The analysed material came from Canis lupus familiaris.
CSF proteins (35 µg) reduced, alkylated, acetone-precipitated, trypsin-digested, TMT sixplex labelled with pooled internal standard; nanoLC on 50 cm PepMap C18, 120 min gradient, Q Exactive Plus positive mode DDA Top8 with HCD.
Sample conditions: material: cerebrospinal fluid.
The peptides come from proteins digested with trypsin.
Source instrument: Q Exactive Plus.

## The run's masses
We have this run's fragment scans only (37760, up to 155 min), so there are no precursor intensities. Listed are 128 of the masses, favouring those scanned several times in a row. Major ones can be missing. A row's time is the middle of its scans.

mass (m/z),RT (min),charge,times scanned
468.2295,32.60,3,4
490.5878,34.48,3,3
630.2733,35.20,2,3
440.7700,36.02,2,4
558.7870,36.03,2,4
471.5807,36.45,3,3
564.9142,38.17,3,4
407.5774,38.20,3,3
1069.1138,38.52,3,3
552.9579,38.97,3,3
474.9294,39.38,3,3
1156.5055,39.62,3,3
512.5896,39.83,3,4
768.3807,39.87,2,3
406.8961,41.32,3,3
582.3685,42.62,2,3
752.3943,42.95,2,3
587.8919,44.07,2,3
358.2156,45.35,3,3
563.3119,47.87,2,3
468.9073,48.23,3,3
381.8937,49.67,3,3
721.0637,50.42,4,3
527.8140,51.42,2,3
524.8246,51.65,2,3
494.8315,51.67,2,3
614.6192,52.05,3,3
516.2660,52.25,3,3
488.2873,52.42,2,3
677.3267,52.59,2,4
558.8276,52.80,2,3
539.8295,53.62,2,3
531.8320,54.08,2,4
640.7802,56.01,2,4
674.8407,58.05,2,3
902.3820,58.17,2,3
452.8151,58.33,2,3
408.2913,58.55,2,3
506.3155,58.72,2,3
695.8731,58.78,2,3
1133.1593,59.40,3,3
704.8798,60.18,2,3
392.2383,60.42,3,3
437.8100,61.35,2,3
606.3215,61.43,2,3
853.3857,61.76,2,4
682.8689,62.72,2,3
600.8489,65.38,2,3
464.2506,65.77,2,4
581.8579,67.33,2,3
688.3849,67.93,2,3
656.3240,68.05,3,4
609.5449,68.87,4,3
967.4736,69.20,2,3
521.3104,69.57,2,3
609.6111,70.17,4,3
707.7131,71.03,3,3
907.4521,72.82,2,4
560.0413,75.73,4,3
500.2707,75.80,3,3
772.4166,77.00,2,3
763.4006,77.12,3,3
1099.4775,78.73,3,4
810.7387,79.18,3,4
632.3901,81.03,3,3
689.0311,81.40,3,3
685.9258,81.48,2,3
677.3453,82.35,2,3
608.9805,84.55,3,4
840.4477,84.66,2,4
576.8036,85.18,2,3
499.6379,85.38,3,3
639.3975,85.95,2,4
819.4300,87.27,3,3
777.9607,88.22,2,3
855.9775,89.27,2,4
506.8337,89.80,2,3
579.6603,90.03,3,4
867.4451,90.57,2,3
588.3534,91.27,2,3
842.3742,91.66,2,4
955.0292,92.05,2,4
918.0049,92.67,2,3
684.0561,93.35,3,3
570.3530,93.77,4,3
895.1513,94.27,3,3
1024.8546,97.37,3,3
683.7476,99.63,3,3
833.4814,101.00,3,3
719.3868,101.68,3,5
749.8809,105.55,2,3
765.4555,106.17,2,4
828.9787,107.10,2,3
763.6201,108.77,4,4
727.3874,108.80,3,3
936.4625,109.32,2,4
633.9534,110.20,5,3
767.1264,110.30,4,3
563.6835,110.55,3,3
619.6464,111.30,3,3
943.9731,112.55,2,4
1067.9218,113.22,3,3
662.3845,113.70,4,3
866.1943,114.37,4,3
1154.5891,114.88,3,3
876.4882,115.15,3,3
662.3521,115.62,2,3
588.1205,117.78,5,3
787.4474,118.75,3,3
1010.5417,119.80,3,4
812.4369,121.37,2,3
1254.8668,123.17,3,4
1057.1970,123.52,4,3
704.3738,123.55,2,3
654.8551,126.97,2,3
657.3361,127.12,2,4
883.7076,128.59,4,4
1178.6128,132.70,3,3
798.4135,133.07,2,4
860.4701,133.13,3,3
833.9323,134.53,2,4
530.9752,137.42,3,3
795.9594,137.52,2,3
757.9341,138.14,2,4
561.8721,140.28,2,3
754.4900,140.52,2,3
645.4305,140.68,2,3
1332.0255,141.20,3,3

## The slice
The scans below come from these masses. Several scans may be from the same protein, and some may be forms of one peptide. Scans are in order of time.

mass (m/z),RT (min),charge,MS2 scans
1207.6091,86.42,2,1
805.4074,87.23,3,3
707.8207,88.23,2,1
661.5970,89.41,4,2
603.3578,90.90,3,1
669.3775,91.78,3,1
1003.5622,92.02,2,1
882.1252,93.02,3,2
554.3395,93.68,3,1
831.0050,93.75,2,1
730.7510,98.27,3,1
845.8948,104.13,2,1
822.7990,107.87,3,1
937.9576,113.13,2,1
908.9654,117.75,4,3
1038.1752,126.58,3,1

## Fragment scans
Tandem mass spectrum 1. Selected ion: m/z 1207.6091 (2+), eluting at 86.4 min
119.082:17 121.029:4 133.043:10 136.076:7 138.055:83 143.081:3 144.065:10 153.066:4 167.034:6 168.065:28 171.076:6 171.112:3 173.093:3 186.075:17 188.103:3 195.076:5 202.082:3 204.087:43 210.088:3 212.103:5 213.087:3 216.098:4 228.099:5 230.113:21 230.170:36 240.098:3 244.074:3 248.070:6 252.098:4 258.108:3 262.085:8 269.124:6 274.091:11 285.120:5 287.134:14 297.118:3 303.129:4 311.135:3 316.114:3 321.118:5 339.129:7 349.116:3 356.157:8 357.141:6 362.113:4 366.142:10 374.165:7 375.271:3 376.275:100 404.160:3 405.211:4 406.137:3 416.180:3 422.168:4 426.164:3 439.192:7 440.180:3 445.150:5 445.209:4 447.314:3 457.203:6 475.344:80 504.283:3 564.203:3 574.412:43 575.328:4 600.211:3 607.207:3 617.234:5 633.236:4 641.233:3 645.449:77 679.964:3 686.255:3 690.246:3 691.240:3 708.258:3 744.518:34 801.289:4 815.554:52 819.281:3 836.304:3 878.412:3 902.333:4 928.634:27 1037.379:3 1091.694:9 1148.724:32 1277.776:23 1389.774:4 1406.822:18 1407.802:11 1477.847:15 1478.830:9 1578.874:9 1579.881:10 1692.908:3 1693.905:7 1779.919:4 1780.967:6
Peptide call: TQGSTC(+57.02)SNTAEEGYLAVAVVK(+229.16) (confidence 99%)
Protein: Serotransferrin (INHCA, A0A8C0TKF4)
Peak labels:
376.275 y1
475.344 y2
574.412 y3
645.449 y4
744.518 y5
815.554 y6
928.634 y7
1091.694 y8
1148.724 y9
1277.776 y10
1406.822 y11
1477.847 y12
1578.874 y13
230.113 b2
287.134 b3
374.165 b4
1389.774 y11-NH3
212.103 b2-H2O
213.087 b2-NH3
269.124 b3-H2O
356.157 b4-H2O
357.141 b4-NH3
457.203 b5-H2O
617.234 b6-H2O
171.112 internal AV
173.093 internal TA
188.103 internal NT-CO
202.082 internal SN
216.098 internal NT
244.074 internal TC(+57.02)-H2O
248.070 internal C(+57.02)S
262.085 internal TC(+57.02)
285.120 internal SNT-H2O
303.129 internal SNT
316.114 internal EEG
349.116 internal STC(+57.02)
362.113 internal C(+57.02)SN
405.211 internal GYLA
406.137 internal GSTC(+57.02)
416.180 internal NTAE
133.043 imm(C(cam))
136.076 imm(Y)
230.170 tag ion
1579.881 y13 13C

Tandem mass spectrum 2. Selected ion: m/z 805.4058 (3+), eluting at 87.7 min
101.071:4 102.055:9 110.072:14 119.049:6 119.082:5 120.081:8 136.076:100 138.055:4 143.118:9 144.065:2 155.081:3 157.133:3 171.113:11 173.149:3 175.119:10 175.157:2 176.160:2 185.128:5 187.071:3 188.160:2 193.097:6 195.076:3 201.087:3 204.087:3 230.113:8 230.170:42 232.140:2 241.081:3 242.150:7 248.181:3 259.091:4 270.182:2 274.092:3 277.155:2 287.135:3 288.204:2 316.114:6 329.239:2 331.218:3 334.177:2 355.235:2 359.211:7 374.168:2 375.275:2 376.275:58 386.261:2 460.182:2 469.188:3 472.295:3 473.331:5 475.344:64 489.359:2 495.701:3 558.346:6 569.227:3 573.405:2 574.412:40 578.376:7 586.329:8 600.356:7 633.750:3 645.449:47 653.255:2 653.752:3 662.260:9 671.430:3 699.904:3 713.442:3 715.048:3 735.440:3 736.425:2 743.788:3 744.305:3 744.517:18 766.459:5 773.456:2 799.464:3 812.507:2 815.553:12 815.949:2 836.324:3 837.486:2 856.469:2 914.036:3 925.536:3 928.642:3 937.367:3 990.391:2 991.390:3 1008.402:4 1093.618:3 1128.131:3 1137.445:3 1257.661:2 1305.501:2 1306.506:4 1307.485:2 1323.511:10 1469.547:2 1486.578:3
Same neutral mass as scan 1, in a different charge state. Recurring here: that scan's b4, y1, y2, y3, y4, y5, y6 and y7.
Peptide call: TQGSTC(+57.02)SNTAEEGYLAVAVVK(+229.16) (confidence 99%)
Protein: Serotransferrin (INHCA, A0A8C0TKF4)
Peak labels:
376.275 y1
475.344 y2
574.412 y3
645.449 y4
744.517 y5
815.553 y6
928.642 y7
230.113 b2
287.135 b3
374.168 b4
836.324 b8
937.367 b9
1008.402 b10
1137.445 b11
1323.511 b13
1486.578 b14
990.391 b10-H2O
1305.501 b13-H2O
1469.547 b14-NH3
143.118 internal AV-CO
157.133 internal LA-CO
171.113 internal AV
185.128 internal LA
187.071 internal EG
201.087 internal AE
241.081 internal EE-H2O
242.150 internal AVA
259.091 internal EE
270.182 internal VAV
277.155 internal YL
316.114 internal EEG
334.177 internal GYL
355.235 internal LAVA
101.071 imm(Q)
102.055 imm(E)
136.076 imm(Y)
230.170 tag ion

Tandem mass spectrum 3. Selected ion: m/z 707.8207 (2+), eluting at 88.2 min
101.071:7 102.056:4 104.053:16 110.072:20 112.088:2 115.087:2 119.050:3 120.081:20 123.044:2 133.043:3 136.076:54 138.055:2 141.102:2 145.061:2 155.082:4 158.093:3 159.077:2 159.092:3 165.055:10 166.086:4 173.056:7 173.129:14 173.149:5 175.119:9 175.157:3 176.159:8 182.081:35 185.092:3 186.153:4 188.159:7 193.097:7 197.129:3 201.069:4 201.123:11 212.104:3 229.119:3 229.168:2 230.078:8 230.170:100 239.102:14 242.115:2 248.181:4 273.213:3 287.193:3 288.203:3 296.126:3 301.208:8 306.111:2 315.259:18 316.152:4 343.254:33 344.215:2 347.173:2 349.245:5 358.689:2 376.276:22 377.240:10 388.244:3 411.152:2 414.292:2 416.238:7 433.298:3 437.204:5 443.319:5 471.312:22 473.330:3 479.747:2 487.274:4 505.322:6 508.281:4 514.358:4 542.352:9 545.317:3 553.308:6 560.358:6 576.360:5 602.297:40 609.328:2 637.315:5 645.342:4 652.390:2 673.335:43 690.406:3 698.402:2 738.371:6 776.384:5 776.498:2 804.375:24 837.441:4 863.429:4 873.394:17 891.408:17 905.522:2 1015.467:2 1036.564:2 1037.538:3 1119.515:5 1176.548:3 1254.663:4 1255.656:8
Peptide call: (+229.16)-GEADAMSLDGGY (confidence 99%)
Protein: Serotransferrin (INHCA, A0A8C0TKF4)
Peak labels:
182.081 y1
239.102 y2
296.126 y3
411.152 y4
287.193 b1
416.238 b2
487.274 b3
602.297 b4
673.335 b5
804.375 b6
891.408 b7
1119.515 b9
1176.548 b10
873.394 b7-H2O
388.244 a2
645.342 a5
776.384 a6
230.078 internal DGG
316.152 internal SLD
102.056 imm(E)
104.053 imm(M)
136.076 imm(Y)
230.170 tag ion

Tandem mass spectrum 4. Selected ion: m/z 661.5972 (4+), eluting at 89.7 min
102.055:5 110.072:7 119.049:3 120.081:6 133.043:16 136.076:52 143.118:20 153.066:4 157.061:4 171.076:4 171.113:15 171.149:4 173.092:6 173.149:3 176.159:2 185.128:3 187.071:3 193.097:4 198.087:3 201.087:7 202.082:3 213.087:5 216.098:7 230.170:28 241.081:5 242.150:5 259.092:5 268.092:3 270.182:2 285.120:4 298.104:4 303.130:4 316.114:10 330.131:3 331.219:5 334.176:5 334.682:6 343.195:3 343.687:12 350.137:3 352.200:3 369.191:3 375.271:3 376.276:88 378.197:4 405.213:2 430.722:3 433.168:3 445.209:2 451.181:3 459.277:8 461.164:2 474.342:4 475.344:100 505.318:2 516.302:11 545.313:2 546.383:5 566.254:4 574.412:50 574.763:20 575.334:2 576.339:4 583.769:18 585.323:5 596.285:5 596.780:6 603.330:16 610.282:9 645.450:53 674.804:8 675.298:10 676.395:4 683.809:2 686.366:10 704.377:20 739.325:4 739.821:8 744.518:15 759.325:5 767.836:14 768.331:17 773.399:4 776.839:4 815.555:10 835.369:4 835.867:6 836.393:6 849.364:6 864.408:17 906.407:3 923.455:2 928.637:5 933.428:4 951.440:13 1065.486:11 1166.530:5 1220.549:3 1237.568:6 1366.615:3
Relative to scan 1, the neutral mass is about 229.16 Da heavier. Shared peaks include scan 1's y1, y2, y3, y4, y5, y6 and y7. Moved by the same mass: that scan's b2 to 459.277, b3 to 516.302, b4 to 603.330.
Peptide call: (+229.16)-TQGSTC(+57.02)SNTAEEGYLAVAVVK(+229.16) (confidence 99%)
Protein: Serotransferrin (INHCA, A0A8C0TKF4)
Peak labels:
376.276 y1
475.344 y2
574.412 y3
645.450 y4
744.518 y5
815.555 y6
928.637 y7
331.219 b1
459.277 b2
516.302 b3
603.330 b4
704.377 b5
864.408 b6
951.440 b7
1065.486 b8
1166.530 b9
1237.568 b10
1366.615 b11
585.323 b4-H2O
686.366 b5-H2O
933.428 b7-H2O
1220.549 b10-NH3
575.334 a4
143.118 internal AV-CO
171.113 internal AV
173.092 internal TA
185.128 internal LA
187.071 internal EG
198.087 internal NT-H2O
201.087 internal AE
202.082 internal SN
216.098 internal NT
241.081 internal EE-H2O
242.150 internal AVA
259.092 internal EE
270.182 internal VAV
285.120 internal SNT-H2O
298.104 internal EEG-H2O
303.130 internal SNT
316.114 internal EEG
330.131 internal AEE
334.176 internal GYL
350.137 internal EGY
405.213 internal GYLA
102.055 imm(E)
133.043 imm(C(cam))
136.076 imm(Y)
230.170 tag ion

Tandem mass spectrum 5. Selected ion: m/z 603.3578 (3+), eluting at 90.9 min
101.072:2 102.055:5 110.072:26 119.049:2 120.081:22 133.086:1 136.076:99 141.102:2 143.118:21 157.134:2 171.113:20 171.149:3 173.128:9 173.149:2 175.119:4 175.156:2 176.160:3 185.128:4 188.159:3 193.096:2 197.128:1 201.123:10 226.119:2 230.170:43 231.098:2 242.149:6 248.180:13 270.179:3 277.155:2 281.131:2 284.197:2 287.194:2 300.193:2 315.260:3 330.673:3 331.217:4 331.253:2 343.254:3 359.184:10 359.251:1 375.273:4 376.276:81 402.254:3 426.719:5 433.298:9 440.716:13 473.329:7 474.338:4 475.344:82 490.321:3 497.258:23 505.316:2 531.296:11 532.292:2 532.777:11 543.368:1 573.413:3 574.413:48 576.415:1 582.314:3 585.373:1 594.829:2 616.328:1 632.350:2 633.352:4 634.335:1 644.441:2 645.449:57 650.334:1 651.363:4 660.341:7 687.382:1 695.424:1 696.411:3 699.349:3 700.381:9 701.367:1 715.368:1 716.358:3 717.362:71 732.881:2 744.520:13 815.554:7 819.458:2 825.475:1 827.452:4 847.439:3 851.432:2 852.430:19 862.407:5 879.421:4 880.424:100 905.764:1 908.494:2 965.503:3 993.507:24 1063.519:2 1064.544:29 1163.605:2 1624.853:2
Relative to scan 2, the neutral mass is about 606.14 Da lighter. Recurring here: scan 2's y1, y2, y3, y4, y5 and y6. Moved by the same mass: that scan's b9 to 331.217 (b1 here), b10 to 402.254 (b2 here), b11 to 531.296 (b3 here), b13 to 717.362 (b5 here), b14 to 880.424 (b6 here).
Peptide call: (+229.16)-TAEEGYLAVAVVK(+229.16) (confidence 99%)
Protein: Serotransferrin (INHCA, A0A8C0TKF4)
Peak labels:
376.276 y1
475.344 y2
574.413 y3
645.449 y4
744.520 y5
815.554 y6
331.217 b1
402.254 b2
531.296 b3
660.341 b4
717.362 b5
880.424 b6
993.507 b7
1064.544 b8
1163.605 b9
359.251 y1-NH3
699.349 b5-H2O
862.407 b6-H2O
852.430 a6
143.118 internal AV-CO
157.134 internal LA-CO
171.113 internal AV
185.128 internal LA
242.149 internal AVA
270.179 internal VAV
277.155 internal YL
284.197 internal LAV
102.055 imm(E)
136.076 imm(Y)
230.170 tag ion

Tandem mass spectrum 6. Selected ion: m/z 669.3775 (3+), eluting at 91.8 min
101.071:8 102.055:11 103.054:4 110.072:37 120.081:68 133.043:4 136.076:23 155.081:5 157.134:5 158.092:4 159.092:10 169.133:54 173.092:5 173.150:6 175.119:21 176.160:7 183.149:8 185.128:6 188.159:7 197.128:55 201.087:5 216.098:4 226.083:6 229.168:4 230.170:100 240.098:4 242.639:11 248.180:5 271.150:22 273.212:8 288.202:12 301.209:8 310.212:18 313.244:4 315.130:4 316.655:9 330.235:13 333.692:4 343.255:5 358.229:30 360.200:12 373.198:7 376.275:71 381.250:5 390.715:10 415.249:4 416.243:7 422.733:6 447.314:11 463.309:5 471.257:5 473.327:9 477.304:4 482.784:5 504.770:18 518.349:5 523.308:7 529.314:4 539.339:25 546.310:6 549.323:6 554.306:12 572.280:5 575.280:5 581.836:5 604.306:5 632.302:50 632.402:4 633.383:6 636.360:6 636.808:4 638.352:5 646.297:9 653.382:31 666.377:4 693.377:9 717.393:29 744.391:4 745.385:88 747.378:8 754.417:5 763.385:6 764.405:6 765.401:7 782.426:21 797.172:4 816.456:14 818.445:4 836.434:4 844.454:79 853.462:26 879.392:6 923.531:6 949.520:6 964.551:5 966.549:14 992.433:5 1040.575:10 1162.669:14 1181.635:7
Peptide call: (+229.16)-GQC(+57.02)GLVPVLAENYK(+229.16) (confidence 98%)
Protein: Serotransferrin (INHCA, A0A8C0TKF4)
Peak labels:
376.275 y1
539.339 y2
653.382 y3
782.426 y4
853.462 y5
966.549 y6
1162.669 y8
581.836 y8++
415.249 b2
575.280 b3
632.302 b4
745.385 b5
844.454 b6
1040.575 b8
636.360 y3-NH3
765.401 y4-NH3
836.434 y5-NH3
949.520 y6-NH3
604.306 a4
717.393 a5
816.456 a6
310.212 internal LVP
315.130 internal AEN
381.250 internal PVLA
101.071 imm(Q)
102.055 imm(E)
133.043 imm(C(cam))
136.076 imm(Y)
230.170 tag ion

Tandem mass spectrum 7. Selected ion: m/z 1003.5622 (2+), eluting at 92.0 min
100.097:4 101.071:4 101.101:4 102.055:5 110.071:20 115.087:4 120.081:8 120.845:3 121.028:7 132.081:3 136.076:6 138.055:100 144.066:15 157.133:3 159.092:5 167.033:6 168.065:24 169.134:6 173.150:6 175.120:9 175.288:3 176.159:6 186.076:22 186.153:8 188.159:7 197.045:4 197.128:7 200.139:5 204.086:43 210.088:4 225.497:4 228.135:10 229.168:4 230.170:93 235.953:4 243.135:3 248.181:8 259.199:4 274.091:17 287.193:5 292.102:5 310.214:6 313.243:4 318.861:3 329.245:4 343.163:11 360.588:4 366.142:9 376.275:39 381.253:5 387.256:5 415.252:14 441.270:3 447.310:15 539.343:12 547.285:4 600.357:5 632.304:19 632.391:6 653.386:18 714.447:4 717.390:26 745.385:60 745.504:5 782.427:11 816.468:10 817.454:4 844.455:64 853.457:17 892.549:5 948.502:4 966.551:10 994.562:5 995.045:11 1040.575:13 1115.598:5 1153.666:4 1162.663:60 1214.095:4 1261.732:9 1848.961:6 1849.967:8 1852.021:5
Same neutral mass as scan 6, at another charge and at about the same time. The peaks in common include scan 6's b8, y1, y2, y3, y4, y5, y6 and y8.
Peptide call: (+229.16)-GQC(+57.02)GLVPVLAENYK(+229.16) (confidence 99%)
Protein: Serotransferrin (INHCA, A0A8C0TKF4)
Peak labels:
376.275 y1
539.343 y2
653.386 y3
782.427 y4
853.457 y5
966.551 y6
1162.663 y8
1261.732 y9
287.193 b1
415.252 b2
632.304 b4
745.385 b5
844.455 b6
1040.575 b8
1153.666 b9
259.199 a1
387.256 a2
547.285 a3
717.390 a5
994.562 parent-H2O++
995.045 parent-NH3++
310.214 internal LVP
381.253 internal PVLA
101.071 imm(Q)
102.055 imm(E)
136.076 imm(Y)
230.170 tag ion

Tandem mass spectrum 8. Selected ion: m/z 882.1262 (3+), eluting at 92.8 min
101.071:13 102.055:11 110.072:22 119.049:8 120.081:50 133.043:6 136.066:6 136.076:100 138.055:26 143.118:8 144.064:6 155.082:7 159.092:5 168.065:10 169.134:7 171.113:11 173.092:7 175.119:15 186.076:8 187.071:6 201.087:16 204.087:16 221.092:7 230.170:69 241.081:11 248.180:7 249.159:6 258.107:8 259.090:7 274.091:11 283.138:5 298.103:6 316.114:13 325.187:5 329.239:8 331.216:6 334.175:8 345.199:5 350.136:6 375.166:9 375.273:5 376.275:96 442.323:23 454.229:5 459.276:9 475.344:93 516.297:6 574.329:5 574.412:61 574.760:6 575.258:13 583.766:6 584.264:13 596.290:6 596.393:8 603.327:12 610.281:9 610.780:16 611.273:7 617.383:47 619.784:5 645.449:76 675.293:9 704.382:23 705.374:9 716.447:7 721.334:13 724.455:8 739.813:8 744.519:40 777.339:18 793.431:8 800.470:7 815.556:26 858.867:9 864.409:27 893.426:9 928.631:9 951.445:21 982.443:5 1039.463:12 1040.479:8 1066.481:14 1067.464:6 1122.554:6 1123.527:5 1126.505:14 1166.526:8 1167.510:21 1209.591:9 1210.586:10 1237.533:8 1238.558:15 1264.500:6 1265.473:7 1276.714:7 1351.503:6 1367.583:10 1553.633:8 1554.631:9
Relative to scan 4, this peptide measures about 1.00 Da heavier. Recurring here: scan 4's b7, y1, y2, y3, y4, y5, y6 and y7. Moved by the same mass: scan 4's b8 to 1066.481, b9 to 1167.510, b10 to 1238.558, b11 to 1367.583.
Peptide call: (+229.16)-TQGSTC(+57.02)SN(+0.98)TAEEGYLAVAVVK(+229.16) (confidence 99%)
Protein: Serotransferrin (INHCA, A0A8C0TKF4)
Peak labels:
376.275 y1
475.344 y2
574.412 y3
645.449 y4
744.519 y5
815.556 y6
928.631 y7
331.216 b1
459.276 b2
516.297 b3
603.327 b4
704.382 b5
864.409 b6
951.445 b7
1066.481 b8
1167.510 b9
1238.558 b10
1367.583 b11
1553.633 b13
143.118 internal AV-CO
155.082 internal TA-H2O
171.113 internal AV
173.092 internal TA
187.071 internal EG
201.087 internal AE
221.092 internal GY
241.081 internal EE-H2O
259.090 internal EE
298.103 internal EEG-H2O
316.114 internal EEG
334.175 internal GYL
350.136 internal EGY
101.071 imm(Q)
102.055 imm(E)
133.043 imm(C(cam))
136.076 imm(Y)
230.170 tag ion
1554.631 b13 13C

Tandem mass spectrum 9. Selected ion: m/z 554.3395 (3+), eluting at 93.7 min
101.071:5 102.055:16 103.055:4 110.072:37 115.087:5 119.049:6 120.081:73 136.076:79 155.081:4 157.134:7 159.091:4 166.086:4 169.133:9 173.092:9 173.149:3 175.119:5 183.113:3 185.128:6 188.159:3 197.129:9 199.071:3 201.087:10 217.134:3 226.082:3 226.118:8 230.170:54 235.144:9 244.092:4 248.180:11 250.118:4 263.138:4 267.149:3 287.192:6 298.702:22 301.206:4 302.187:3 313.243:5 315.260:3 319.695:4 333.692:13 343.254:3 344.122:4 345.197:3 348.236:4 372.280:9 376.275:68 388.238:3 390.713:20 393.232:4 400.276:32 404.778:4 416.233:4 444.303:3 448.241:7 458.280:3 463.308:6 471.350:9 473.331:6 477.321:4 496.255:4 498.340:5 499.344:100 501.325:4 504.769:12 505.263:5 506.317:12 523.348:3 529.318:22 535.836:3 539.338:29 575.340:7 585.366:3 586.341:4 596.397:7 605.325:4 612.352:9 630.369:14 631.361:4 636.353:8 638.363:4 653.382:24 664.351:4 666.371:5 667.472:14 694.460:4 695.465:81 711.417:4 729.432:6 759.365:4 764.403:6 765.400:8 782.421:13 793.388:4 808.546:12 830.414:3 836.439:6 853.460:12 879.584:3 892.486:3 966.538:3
Compared with scan 7, the neutral mass is about 345.11 Da lighter. Recurring here: that scan's b1, y1, y2, y3, y4, y5 and y6. Shifted by that mass: that scan's b5 to 400.276 (b2 here), b6 to 499.344 (b3 here), b8 to 695.465 (b5 here), b9 to 808.546 (b6 here).
Peptide call: (+229.16)-GLVPVLAENYK(+229.16) (confidence 99%)
Protein: Serotransferrin (INHCA, A0A8C0TKF4)
Peak labels:
376.275 y1
539.338 y2
653.382 y3
782.421 y4
853.460 y5
966.538 y6
287.192 b1
400.276 b2
499.344 b3
596.397 b4
695.465 b5
808.546 b6
879.584 b7
636.353 y3-NH3
765.400 y4-NH3
836.439 y5-NH3
372.280 a2
471.350 a3
667.472 a5
157.134 internal LA-CO
169.133 internal VP-CO
173.092 internal AE-CO
185.128 internal LA
197.129 internal VP
201.087 internal AE
226.082 internal EN-H2O
244.092 internal EN
102.055 imm(E)
136.076 imm(Y)
230.170 tag ion

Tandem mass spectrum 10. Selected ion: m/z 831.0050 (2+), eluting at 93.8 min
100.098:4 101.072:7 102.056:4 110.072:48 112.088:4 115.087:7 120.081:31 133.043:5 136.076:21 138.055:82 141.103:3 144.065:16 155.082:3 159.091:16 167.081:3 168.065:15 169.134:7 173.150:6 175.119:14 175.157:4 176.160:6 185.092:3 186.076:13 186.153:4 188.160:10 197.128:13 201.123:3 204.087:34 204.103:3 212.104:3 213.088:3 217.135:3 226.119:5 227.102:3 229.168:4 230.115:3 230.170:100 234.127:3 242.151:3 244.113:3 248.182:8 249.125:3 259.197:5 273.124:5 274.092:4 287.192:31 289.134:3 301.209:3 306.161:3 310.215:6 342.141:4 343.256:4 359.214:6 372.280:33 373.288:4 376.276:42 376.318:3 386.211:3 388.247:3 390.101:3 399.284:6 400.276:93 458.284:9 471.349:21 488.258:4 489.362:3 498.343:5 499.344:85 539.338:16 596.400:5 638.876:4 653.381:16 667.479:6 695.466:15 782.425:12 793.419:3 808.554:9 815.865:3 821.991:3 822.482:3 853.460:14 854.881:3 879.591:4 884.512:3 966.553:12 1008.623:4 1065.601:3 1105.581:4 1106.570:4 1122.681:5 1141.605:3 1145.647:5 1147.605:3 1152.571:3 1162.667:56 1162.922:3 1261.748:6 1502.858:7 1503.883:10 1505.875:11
Same neutral mass as scan 9, at another charge and at about the same time. Shared peaks include scan 9's b6, b7, y1, y2, y3, y4, y5 and y6.
Peptide call: (+229.16)-GLVPVLAENYK(+229.16) (confidence 99%)
Protein: Serotransferrin (INHCA, A0A8C0TKF4)
Peak labels:
376.276 y1
539.338 y2
653.381 y3
782.425 y4
853.460 y5
966.553 y6
1065.601 y7
1162.667 y8
1261.748 y9
287.192 b1
400.276 b2
499.344 b3
596.400 b4
695.466 b5
808.554 b6
879.591 b7
1008.623 b8
1122.681 b9
1145.647 y8-NH3
259.197 a1
372.280 a2
471.349 a3
821.991 parent-H2O++
822.482 parent-NH3++
169.134 internal VP-CO
197.128 internal VP
310.215 internal LVP
102.056 imm(E)
136.076 imm(Y)
230.170 tag ion

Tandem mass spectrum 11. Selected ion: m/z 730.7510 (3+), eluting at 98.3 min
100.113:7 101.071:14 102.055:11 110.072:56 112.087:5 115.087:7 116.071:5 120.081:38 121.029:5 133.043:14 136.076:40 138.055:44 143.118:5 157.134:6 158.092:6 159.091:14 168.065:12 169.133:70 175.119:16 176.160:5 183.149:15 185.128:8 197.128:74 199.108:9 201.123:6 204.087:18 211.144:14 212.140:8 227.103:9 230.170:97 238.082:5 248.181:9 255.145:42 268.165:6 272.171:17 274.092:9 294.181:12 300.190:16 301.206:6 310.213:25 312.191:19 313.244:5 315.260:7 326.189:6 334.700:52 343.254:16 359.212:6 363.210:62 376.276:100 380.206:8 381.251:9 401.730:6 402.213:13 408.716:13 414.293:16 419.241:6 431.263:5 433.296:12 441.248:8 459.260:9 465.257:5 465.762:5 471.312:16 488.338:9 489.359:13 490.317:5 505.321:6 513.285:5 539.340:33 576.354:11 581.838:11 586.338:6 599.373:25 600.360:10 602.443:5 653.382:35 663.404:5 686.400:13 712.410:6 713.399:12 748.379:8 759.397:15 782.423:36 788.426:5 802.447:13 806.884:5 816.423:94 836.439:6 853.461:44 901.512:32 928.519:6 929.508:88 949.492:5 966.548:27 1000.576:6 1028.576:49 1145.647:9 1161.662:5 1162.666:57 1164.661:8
Relative to scan 6, the neutral mass is about 184.12 Da heavier. The peaks in common include that scan's y1, y2, y3, y4, y5, y6, y8 and y8++. Moved by the same mass: that scan's b2 to 599.373 (b4 here), b3 to 759.397 (b5 here), b4 to 816.423 (b6 here), b5 to 929.508 (b7 here), b6 to 1028.576 (b8 here).
Peptide call: (+229.16)-IAGQC(+57.02)GLVPVLAENYK(+229.16) (confidence 99%)
Protein: Serotransferrin (INHCA, A0A8C0TKF4)
Peak labels:
376.276 y1
539.340 y2
653.382 y3
782.423 y4
853.461 y5
966.548 y6
1162.666 y8
581.838 y8++
343.254 b1
414.293 b2
471.312 b3
599.373 b4
759.397 b5
816.423 b6
929.508 b7
1028.576 b8
836.439 y5-NH3
1145.647 y8-NH3
315.260 a1
788.426 a6
901.512 a7
1000.576 a8
310.213 internal LVP
381.251 internal PVLA
101.071 imm(Q)
102.055 imm(E)
133.043 imm(C(cam))
136.076 imm(Y)
230.170 tag ion

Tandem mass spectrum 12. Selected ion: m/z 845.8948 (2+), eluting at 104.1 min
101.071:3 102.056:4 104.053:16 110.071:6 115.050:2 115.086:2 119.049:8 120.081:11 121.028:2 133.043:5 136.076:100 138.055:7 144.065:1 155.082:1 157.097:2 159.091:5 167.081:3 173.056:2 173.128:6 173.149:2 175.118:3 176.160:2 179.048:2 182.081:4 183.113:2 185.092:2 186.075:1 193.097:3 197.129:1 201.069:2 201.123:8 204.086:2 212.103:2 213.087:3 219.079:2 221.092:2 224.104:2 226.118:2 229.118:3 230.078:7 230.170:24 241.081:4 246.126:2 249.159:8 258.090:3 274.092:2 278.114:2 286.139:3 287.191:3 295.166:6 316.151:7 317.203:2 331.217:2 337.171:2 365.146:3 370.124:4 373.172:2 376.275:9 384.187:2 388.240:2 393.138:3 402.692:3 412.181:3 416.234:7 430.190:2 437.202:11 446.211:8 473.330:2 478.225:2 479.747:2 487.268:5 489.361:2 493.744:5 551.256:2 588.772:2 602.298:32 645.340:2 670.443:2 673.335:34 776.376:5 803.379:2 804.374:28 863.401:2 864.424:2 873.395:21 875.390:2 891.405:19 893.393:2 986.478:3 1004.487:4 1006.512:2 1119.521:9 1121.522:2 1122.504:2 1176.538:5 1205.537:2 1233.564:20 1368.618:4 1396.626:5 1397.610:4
Peptide call: (+229.16)-GEADAMSLDGGYLY (confidence 50%); (+229.16)-GEADAMSLDGGYIY (confidence 50%)
Leucine and isoleucine cannot be told apart here.
Protein: Serotransferrin (INHCA, A0A8C0TKF4)
Peak labels, taking the likeliest candidate:
182.081 y1
295.166 y2
287.191 b1
416.234 b2
487.268 b3
602.298 b4
673.335 b5
804.374 b6
891.405 b7
1004.487 b8
1119.521 b9
1176.538 b10
1233.564 b11
1396.626 b12
873.395 b7-H2O
986.478 b8-H2O
388.240 a2
645.340 a5
776.376 a6
115.050 internal GG
173.056 internal DG
173.128 internal SL-CO
183.113 internal SL-H2O
193.097 internal GY-CO
201.069 internal MS-H2O
201.123 internal SL
219.079 internal MS
221.092 internal GY
229.118 internal LD
230.078 internal DGG
278.114 internal GGY
286.139 internal LDG
316.151 internal SLD
373.172 internal SLDG
393.138 internal DGGY
102.056 imm(E)
104.053 imm(M)
136.076 imm(Y)
230.170 tag ion

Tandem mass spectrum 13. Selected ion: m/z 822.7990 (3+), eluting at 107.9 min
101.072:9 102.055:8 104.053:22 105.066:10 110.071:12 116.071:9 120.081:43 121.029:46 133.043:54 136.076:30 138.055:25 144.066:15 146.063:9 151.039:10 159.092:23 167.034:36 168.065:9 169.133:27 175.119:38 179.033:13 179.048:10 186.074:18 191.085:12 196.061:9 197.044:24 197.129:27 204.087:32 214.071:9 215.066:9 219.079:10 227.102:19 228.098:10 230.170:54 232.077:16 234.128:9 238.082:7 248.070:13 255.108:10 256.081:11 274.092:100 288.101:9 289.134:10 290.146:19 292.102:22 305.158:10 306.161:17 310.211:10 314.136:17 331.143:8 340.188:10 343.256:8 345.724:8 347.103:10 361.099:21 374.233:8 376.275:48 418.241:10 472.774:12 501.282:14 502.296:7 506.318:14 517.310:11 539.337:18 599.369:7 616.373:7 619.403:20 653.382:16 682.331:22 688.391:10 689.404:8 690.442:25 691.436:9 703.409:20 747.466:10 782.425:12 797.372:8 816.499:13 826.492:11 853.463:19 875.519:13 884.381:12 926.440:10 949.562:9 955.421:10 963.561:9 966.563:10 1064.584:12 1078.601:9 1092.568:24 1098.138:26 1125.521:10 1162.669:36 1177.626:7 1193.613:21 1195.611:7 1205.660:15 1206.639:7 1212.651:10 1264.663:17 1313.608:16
Against scan 11, the neutral mass is about 276.14 Da heavier. Shared peaks include scan 11's b1, y1, y2, y3, y4, y5 and y8. Shifted by that mass: that scan's b2 to 690.442 (b4 here), b3 to 747.466 (b5 here), b4 to 875.519 (b6 here), b6 to 1092.568 (b8 here), b7 to 1205.660 (b9 here).
Peptide call: (+229.16)-IYIAGQC(+57.02)GLVPVLAENYK(+229.16) (confidence 99%)
Protein: Serotransferrin (INHCA, A0A8C0TKF4)
Peak labels:
376.275 y1
539.337 y2
653.382 y3
782.425 y4
853.463 y5
1162.669 y8
343.256 b1
506.318 b2
619.403 b3
690.442 b4
747.466 b5
875.519 b6
1092.568 b8
1205.660 b9
1064.584 a8
101.072 imm(Q)
102.055 imm(E)
133.043 imm(C(cam))
136.076 imm(Y)
230.170 tag ion

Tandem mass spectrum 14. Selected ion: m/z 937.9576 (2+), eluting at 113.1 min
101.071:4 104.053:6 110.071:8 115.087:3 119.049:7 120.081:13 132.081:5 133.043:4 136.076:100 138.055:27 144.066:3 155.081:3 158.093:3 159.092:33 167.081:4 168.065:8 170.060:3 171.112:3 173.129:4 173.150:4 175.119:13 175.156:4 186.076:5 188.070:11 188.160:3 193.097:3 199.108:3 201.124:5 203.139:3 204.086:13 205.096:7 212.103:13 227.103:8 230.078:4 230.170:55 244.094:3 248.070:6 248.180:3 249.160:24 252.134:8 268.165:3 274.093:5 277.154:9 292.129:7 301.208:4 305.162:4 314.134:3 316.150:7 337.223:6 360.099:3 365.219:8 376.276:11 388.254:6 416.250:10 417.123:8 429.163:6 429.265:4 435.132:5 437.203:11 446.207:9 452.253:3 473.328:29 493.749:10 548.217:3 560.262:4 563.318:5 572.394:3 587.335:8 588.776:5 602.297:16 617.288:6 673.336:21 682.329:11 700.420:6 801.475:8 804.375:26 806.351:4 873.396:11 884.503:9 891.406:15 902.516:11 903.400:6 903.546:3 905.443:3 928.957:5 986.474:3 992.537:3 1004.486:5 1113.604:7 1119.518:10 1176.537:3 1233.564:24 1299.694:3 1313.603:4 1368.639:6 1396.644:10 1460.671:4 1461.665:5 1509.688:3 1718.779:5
Peptide call: (+229.16)-GEADAMSLDGGYLYIA (confidence 50%); (+229.16)-GEADAMSLDGGYIYIA (confidence 50%)
Leucine and isoleucine cannot be told apart here.
Protein: Serotransferrin (INHCA, A0A8C0TKF4)
Peak labels, taking the likeliest candidate:
203.139 y2
602.297 b4
673.336 b5
804.375 b6
891.406 b7
1004.486 b8
1119.518 b9
1176.537 b10
1233.564 b11
873.396 b7-H2O
986.474 b8-H2O
928.957 parent-H2O++
230.078 internal DGG
316.150 internal SLD
104.053 imm(M)
136.076 imm(Y)
230.170 tag ion

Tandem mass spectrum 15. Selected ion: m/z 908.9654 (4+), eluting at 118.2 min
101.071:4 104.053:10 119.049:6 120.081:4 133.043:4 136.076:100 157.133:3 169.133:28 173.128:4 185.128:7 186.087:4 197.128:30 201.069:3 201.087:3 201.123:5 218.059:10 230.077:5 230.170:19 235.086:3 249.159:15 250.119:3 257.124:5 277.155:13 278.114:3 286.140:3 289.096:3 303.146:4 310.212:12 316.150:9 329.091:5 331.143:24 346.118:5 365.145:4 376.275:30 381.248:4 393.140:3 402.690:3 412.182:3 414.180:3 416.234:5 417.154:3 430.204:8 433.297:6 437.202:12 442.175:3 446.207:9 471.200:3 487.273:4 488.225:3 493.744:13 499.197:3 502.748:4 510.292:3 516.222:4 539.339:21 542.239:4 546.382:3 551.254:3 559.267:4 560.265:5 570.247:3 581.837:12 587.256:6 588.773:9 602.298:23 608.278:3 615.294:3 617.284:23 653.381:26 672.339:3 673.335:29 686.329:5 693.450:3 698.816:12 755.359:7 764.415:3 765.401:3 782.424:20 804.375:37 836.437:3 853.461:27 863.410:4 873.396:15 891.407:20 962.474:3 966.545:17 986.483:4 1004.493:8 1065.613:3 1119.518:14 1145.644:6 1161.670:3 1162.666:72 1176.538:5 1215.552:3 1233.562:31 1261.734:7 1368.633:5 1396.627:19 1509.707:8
Against scan 13, the neutral mass is about 1166.46 Da heavier. The peaks in common include that scan's y1, y2, y3, y4, y5 and y8. Shifted by that mass: that scan's b1 to 1509.707 (b13 here).
Peptide call: (+229.16)-GEADAMSLDGGYIYIAGQC(+57.02)GLVPVLAENYK(+229.16) (confidence 99%)
Protein: Serotransferrin (INHCA, A0A8C0TKF4)
Peak labels:
376.275 y1
539.339 y2
653.381 y3
782.424 y4
853.461 y5
966.545 y6
1065.613 y7
1162.666 y8
581.837 y8++
1261.734 y9
416.234 b2
487.273 b3
602.298 b4
673.335 b5
804.375 b6
891.407 b7
1004.493 b8
1119.518 b9
1176.538 b10
1233.562 b11
1396.627 b12
1509.707 b13
764.415 y4-H2O
765.401 y4-NH3
836.437 y5-NH3
1145.644 y8-NH3
873.396 b7-H2O
986.483 b8-H2O
1215.552 b11-H2O
863.410 a7
1368.633 a12
157.133 internal IA-CO
169.133 internal VP-CO
173.128 internal SL-CO
185.128 internal IA
186.087 internal GQ
197.128 internal VP
201.087 internal EA
201.123 internal SL
218.059 internal C(+57.02)G
230.077 internal DGG
249.159 internal YI-CO
250.119 internal NY-CO
257.124 internal AGQ
277.155 internal YI
278.114 internal NY
286.140 internal LDG
289.096 internal QC(+57.02)
310.212 internal LVP
316.150 internal SLD
331.143 internal C(+57.02)GL
346.118 internal GQC(+57.02)
381.248 internal PVLA
393.140 internal DGGY
417.154 internal AGQC(+57.02)
510.292 internal PVLAE
101.071 imm(Q)
104.053 imm(M)
133.043 imm(C(cam))
136.076 imm(Y)
230.170 tag ion

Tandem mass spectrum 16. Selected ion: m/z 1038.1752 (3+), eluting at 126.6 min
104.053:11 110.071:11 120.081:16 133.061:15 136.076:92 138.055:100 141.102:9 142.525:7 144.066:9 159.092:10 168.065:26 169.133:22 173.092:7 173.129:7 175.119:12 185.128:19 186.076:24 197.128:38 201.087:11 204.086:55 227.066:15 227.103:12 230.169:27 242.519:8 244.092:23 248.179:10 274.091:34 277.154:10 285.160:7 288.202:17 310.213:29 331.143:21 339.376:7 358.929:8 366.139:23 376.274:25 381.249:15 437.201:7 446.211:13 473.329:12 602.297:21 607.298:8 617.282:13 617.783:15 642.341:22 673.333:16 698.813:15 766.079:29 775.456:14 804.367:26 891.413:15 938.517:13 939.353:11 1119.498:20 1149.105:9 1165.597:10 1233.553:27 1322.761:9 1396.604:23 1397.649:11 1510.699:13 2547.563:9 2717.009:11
Against scan 15, the neutral mass is about 520.33 Da lighter. Recurring here: that scan's b4, b5, b6, b7, b9, b11 and b12. Shifted by that mass: that scan's y8 to 642.341 (y6 here).
Peptide call: (+229.16)-GEADAMSLDGGYIYIAGQC(+57.02)GLVPVLAEN (confidence 90%)
Protein: Serotransferrin (INHCA, A0A8C0TKF4)
Peak labels:
133.061 y1
642.341 y6
602.297 b4
673.333 b5
804.367 b6
891.413 b7
1119.498 b9
1233.553 b11
1396.604 b12
244.092 y2-H2O
310.213 internal LVP
331.143 internal C(+57.02)GL
381.249 internal PVLA
104.053 imm(M)
136.076 imm(Y)
230.169 tag ion

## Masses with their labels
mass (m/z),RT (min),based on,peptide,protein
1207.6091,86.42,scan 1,TQGSTC(+57.02)SNTAEEGYLAVAVVK(+229.16),INHCA
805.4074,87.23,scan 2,TQGSTC(+57.02)SNTAEEGYLAVAVVK(+229.16),INHCA
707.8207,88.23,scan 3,(+229.16)-GEADAMSLDGGY,INHCA
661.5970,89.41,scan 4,(+229.16)-TQGSTC(+57.02)SNTAEEGYLAVAVVK(+229.16),INHCA
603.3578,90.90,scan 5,(+229.16)-TAEEGYLAVAVVK(+229.16),INHCA
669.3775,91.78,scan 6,(+229.16)-GQC(+57.02)GLVPVLAENYK(+229.16),INHCA
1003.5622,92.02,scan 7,(+229.16)-GQC(+57.02)GLVPVLAENYK(+229.16),INHCA
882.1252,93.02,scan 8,(+229.16)-TQGSTC(+57.02)SN(+0.98)TAEEGYLAVAVVK(+229.16),INHCA
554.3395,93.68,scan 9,(+229.16)-GLVPVLAENYK(+229.16),INHCA
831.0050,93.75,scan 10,(+229.16)-GLVPVLAENYK(+229.16),INHCA
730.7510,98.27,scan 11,(+229.16)-IAGQC(+57.02)GLVPVLAENYK(+229.16),INHCA
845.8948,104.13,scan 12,(+229.16)-GEADAMSLDGGYLY (I or L uncertain),INHCA
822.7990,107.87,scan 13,(+229.16)-IYIAGQC(+57.02)GLVPVLAENYK(+229.16),INHCA
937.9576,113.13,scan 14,(+229.16)-GEADAMSLDGGYLYIA (I or L uncertain),INHCA
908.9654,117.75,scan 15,(+229.16)-GEADAMSLDGGYIYIAGQC(+57.02)GLVPVLAENYK(+229.16),INHCA
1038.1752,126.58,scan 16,(+229.16)-GEADAMSLDGGYIYIAGQC(+57.02)GLVPVLAEN,INHCA

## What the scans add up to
- Scans 1, 2, 3, 4, 5, 6, 7, 8, 9, 10, 11, 12, 13, 14, 15 and 16: 11 peptides of Serotransferrin (INHCA, A0A8C0TKF4). These scans cover residues 457-507 of its 756 residues.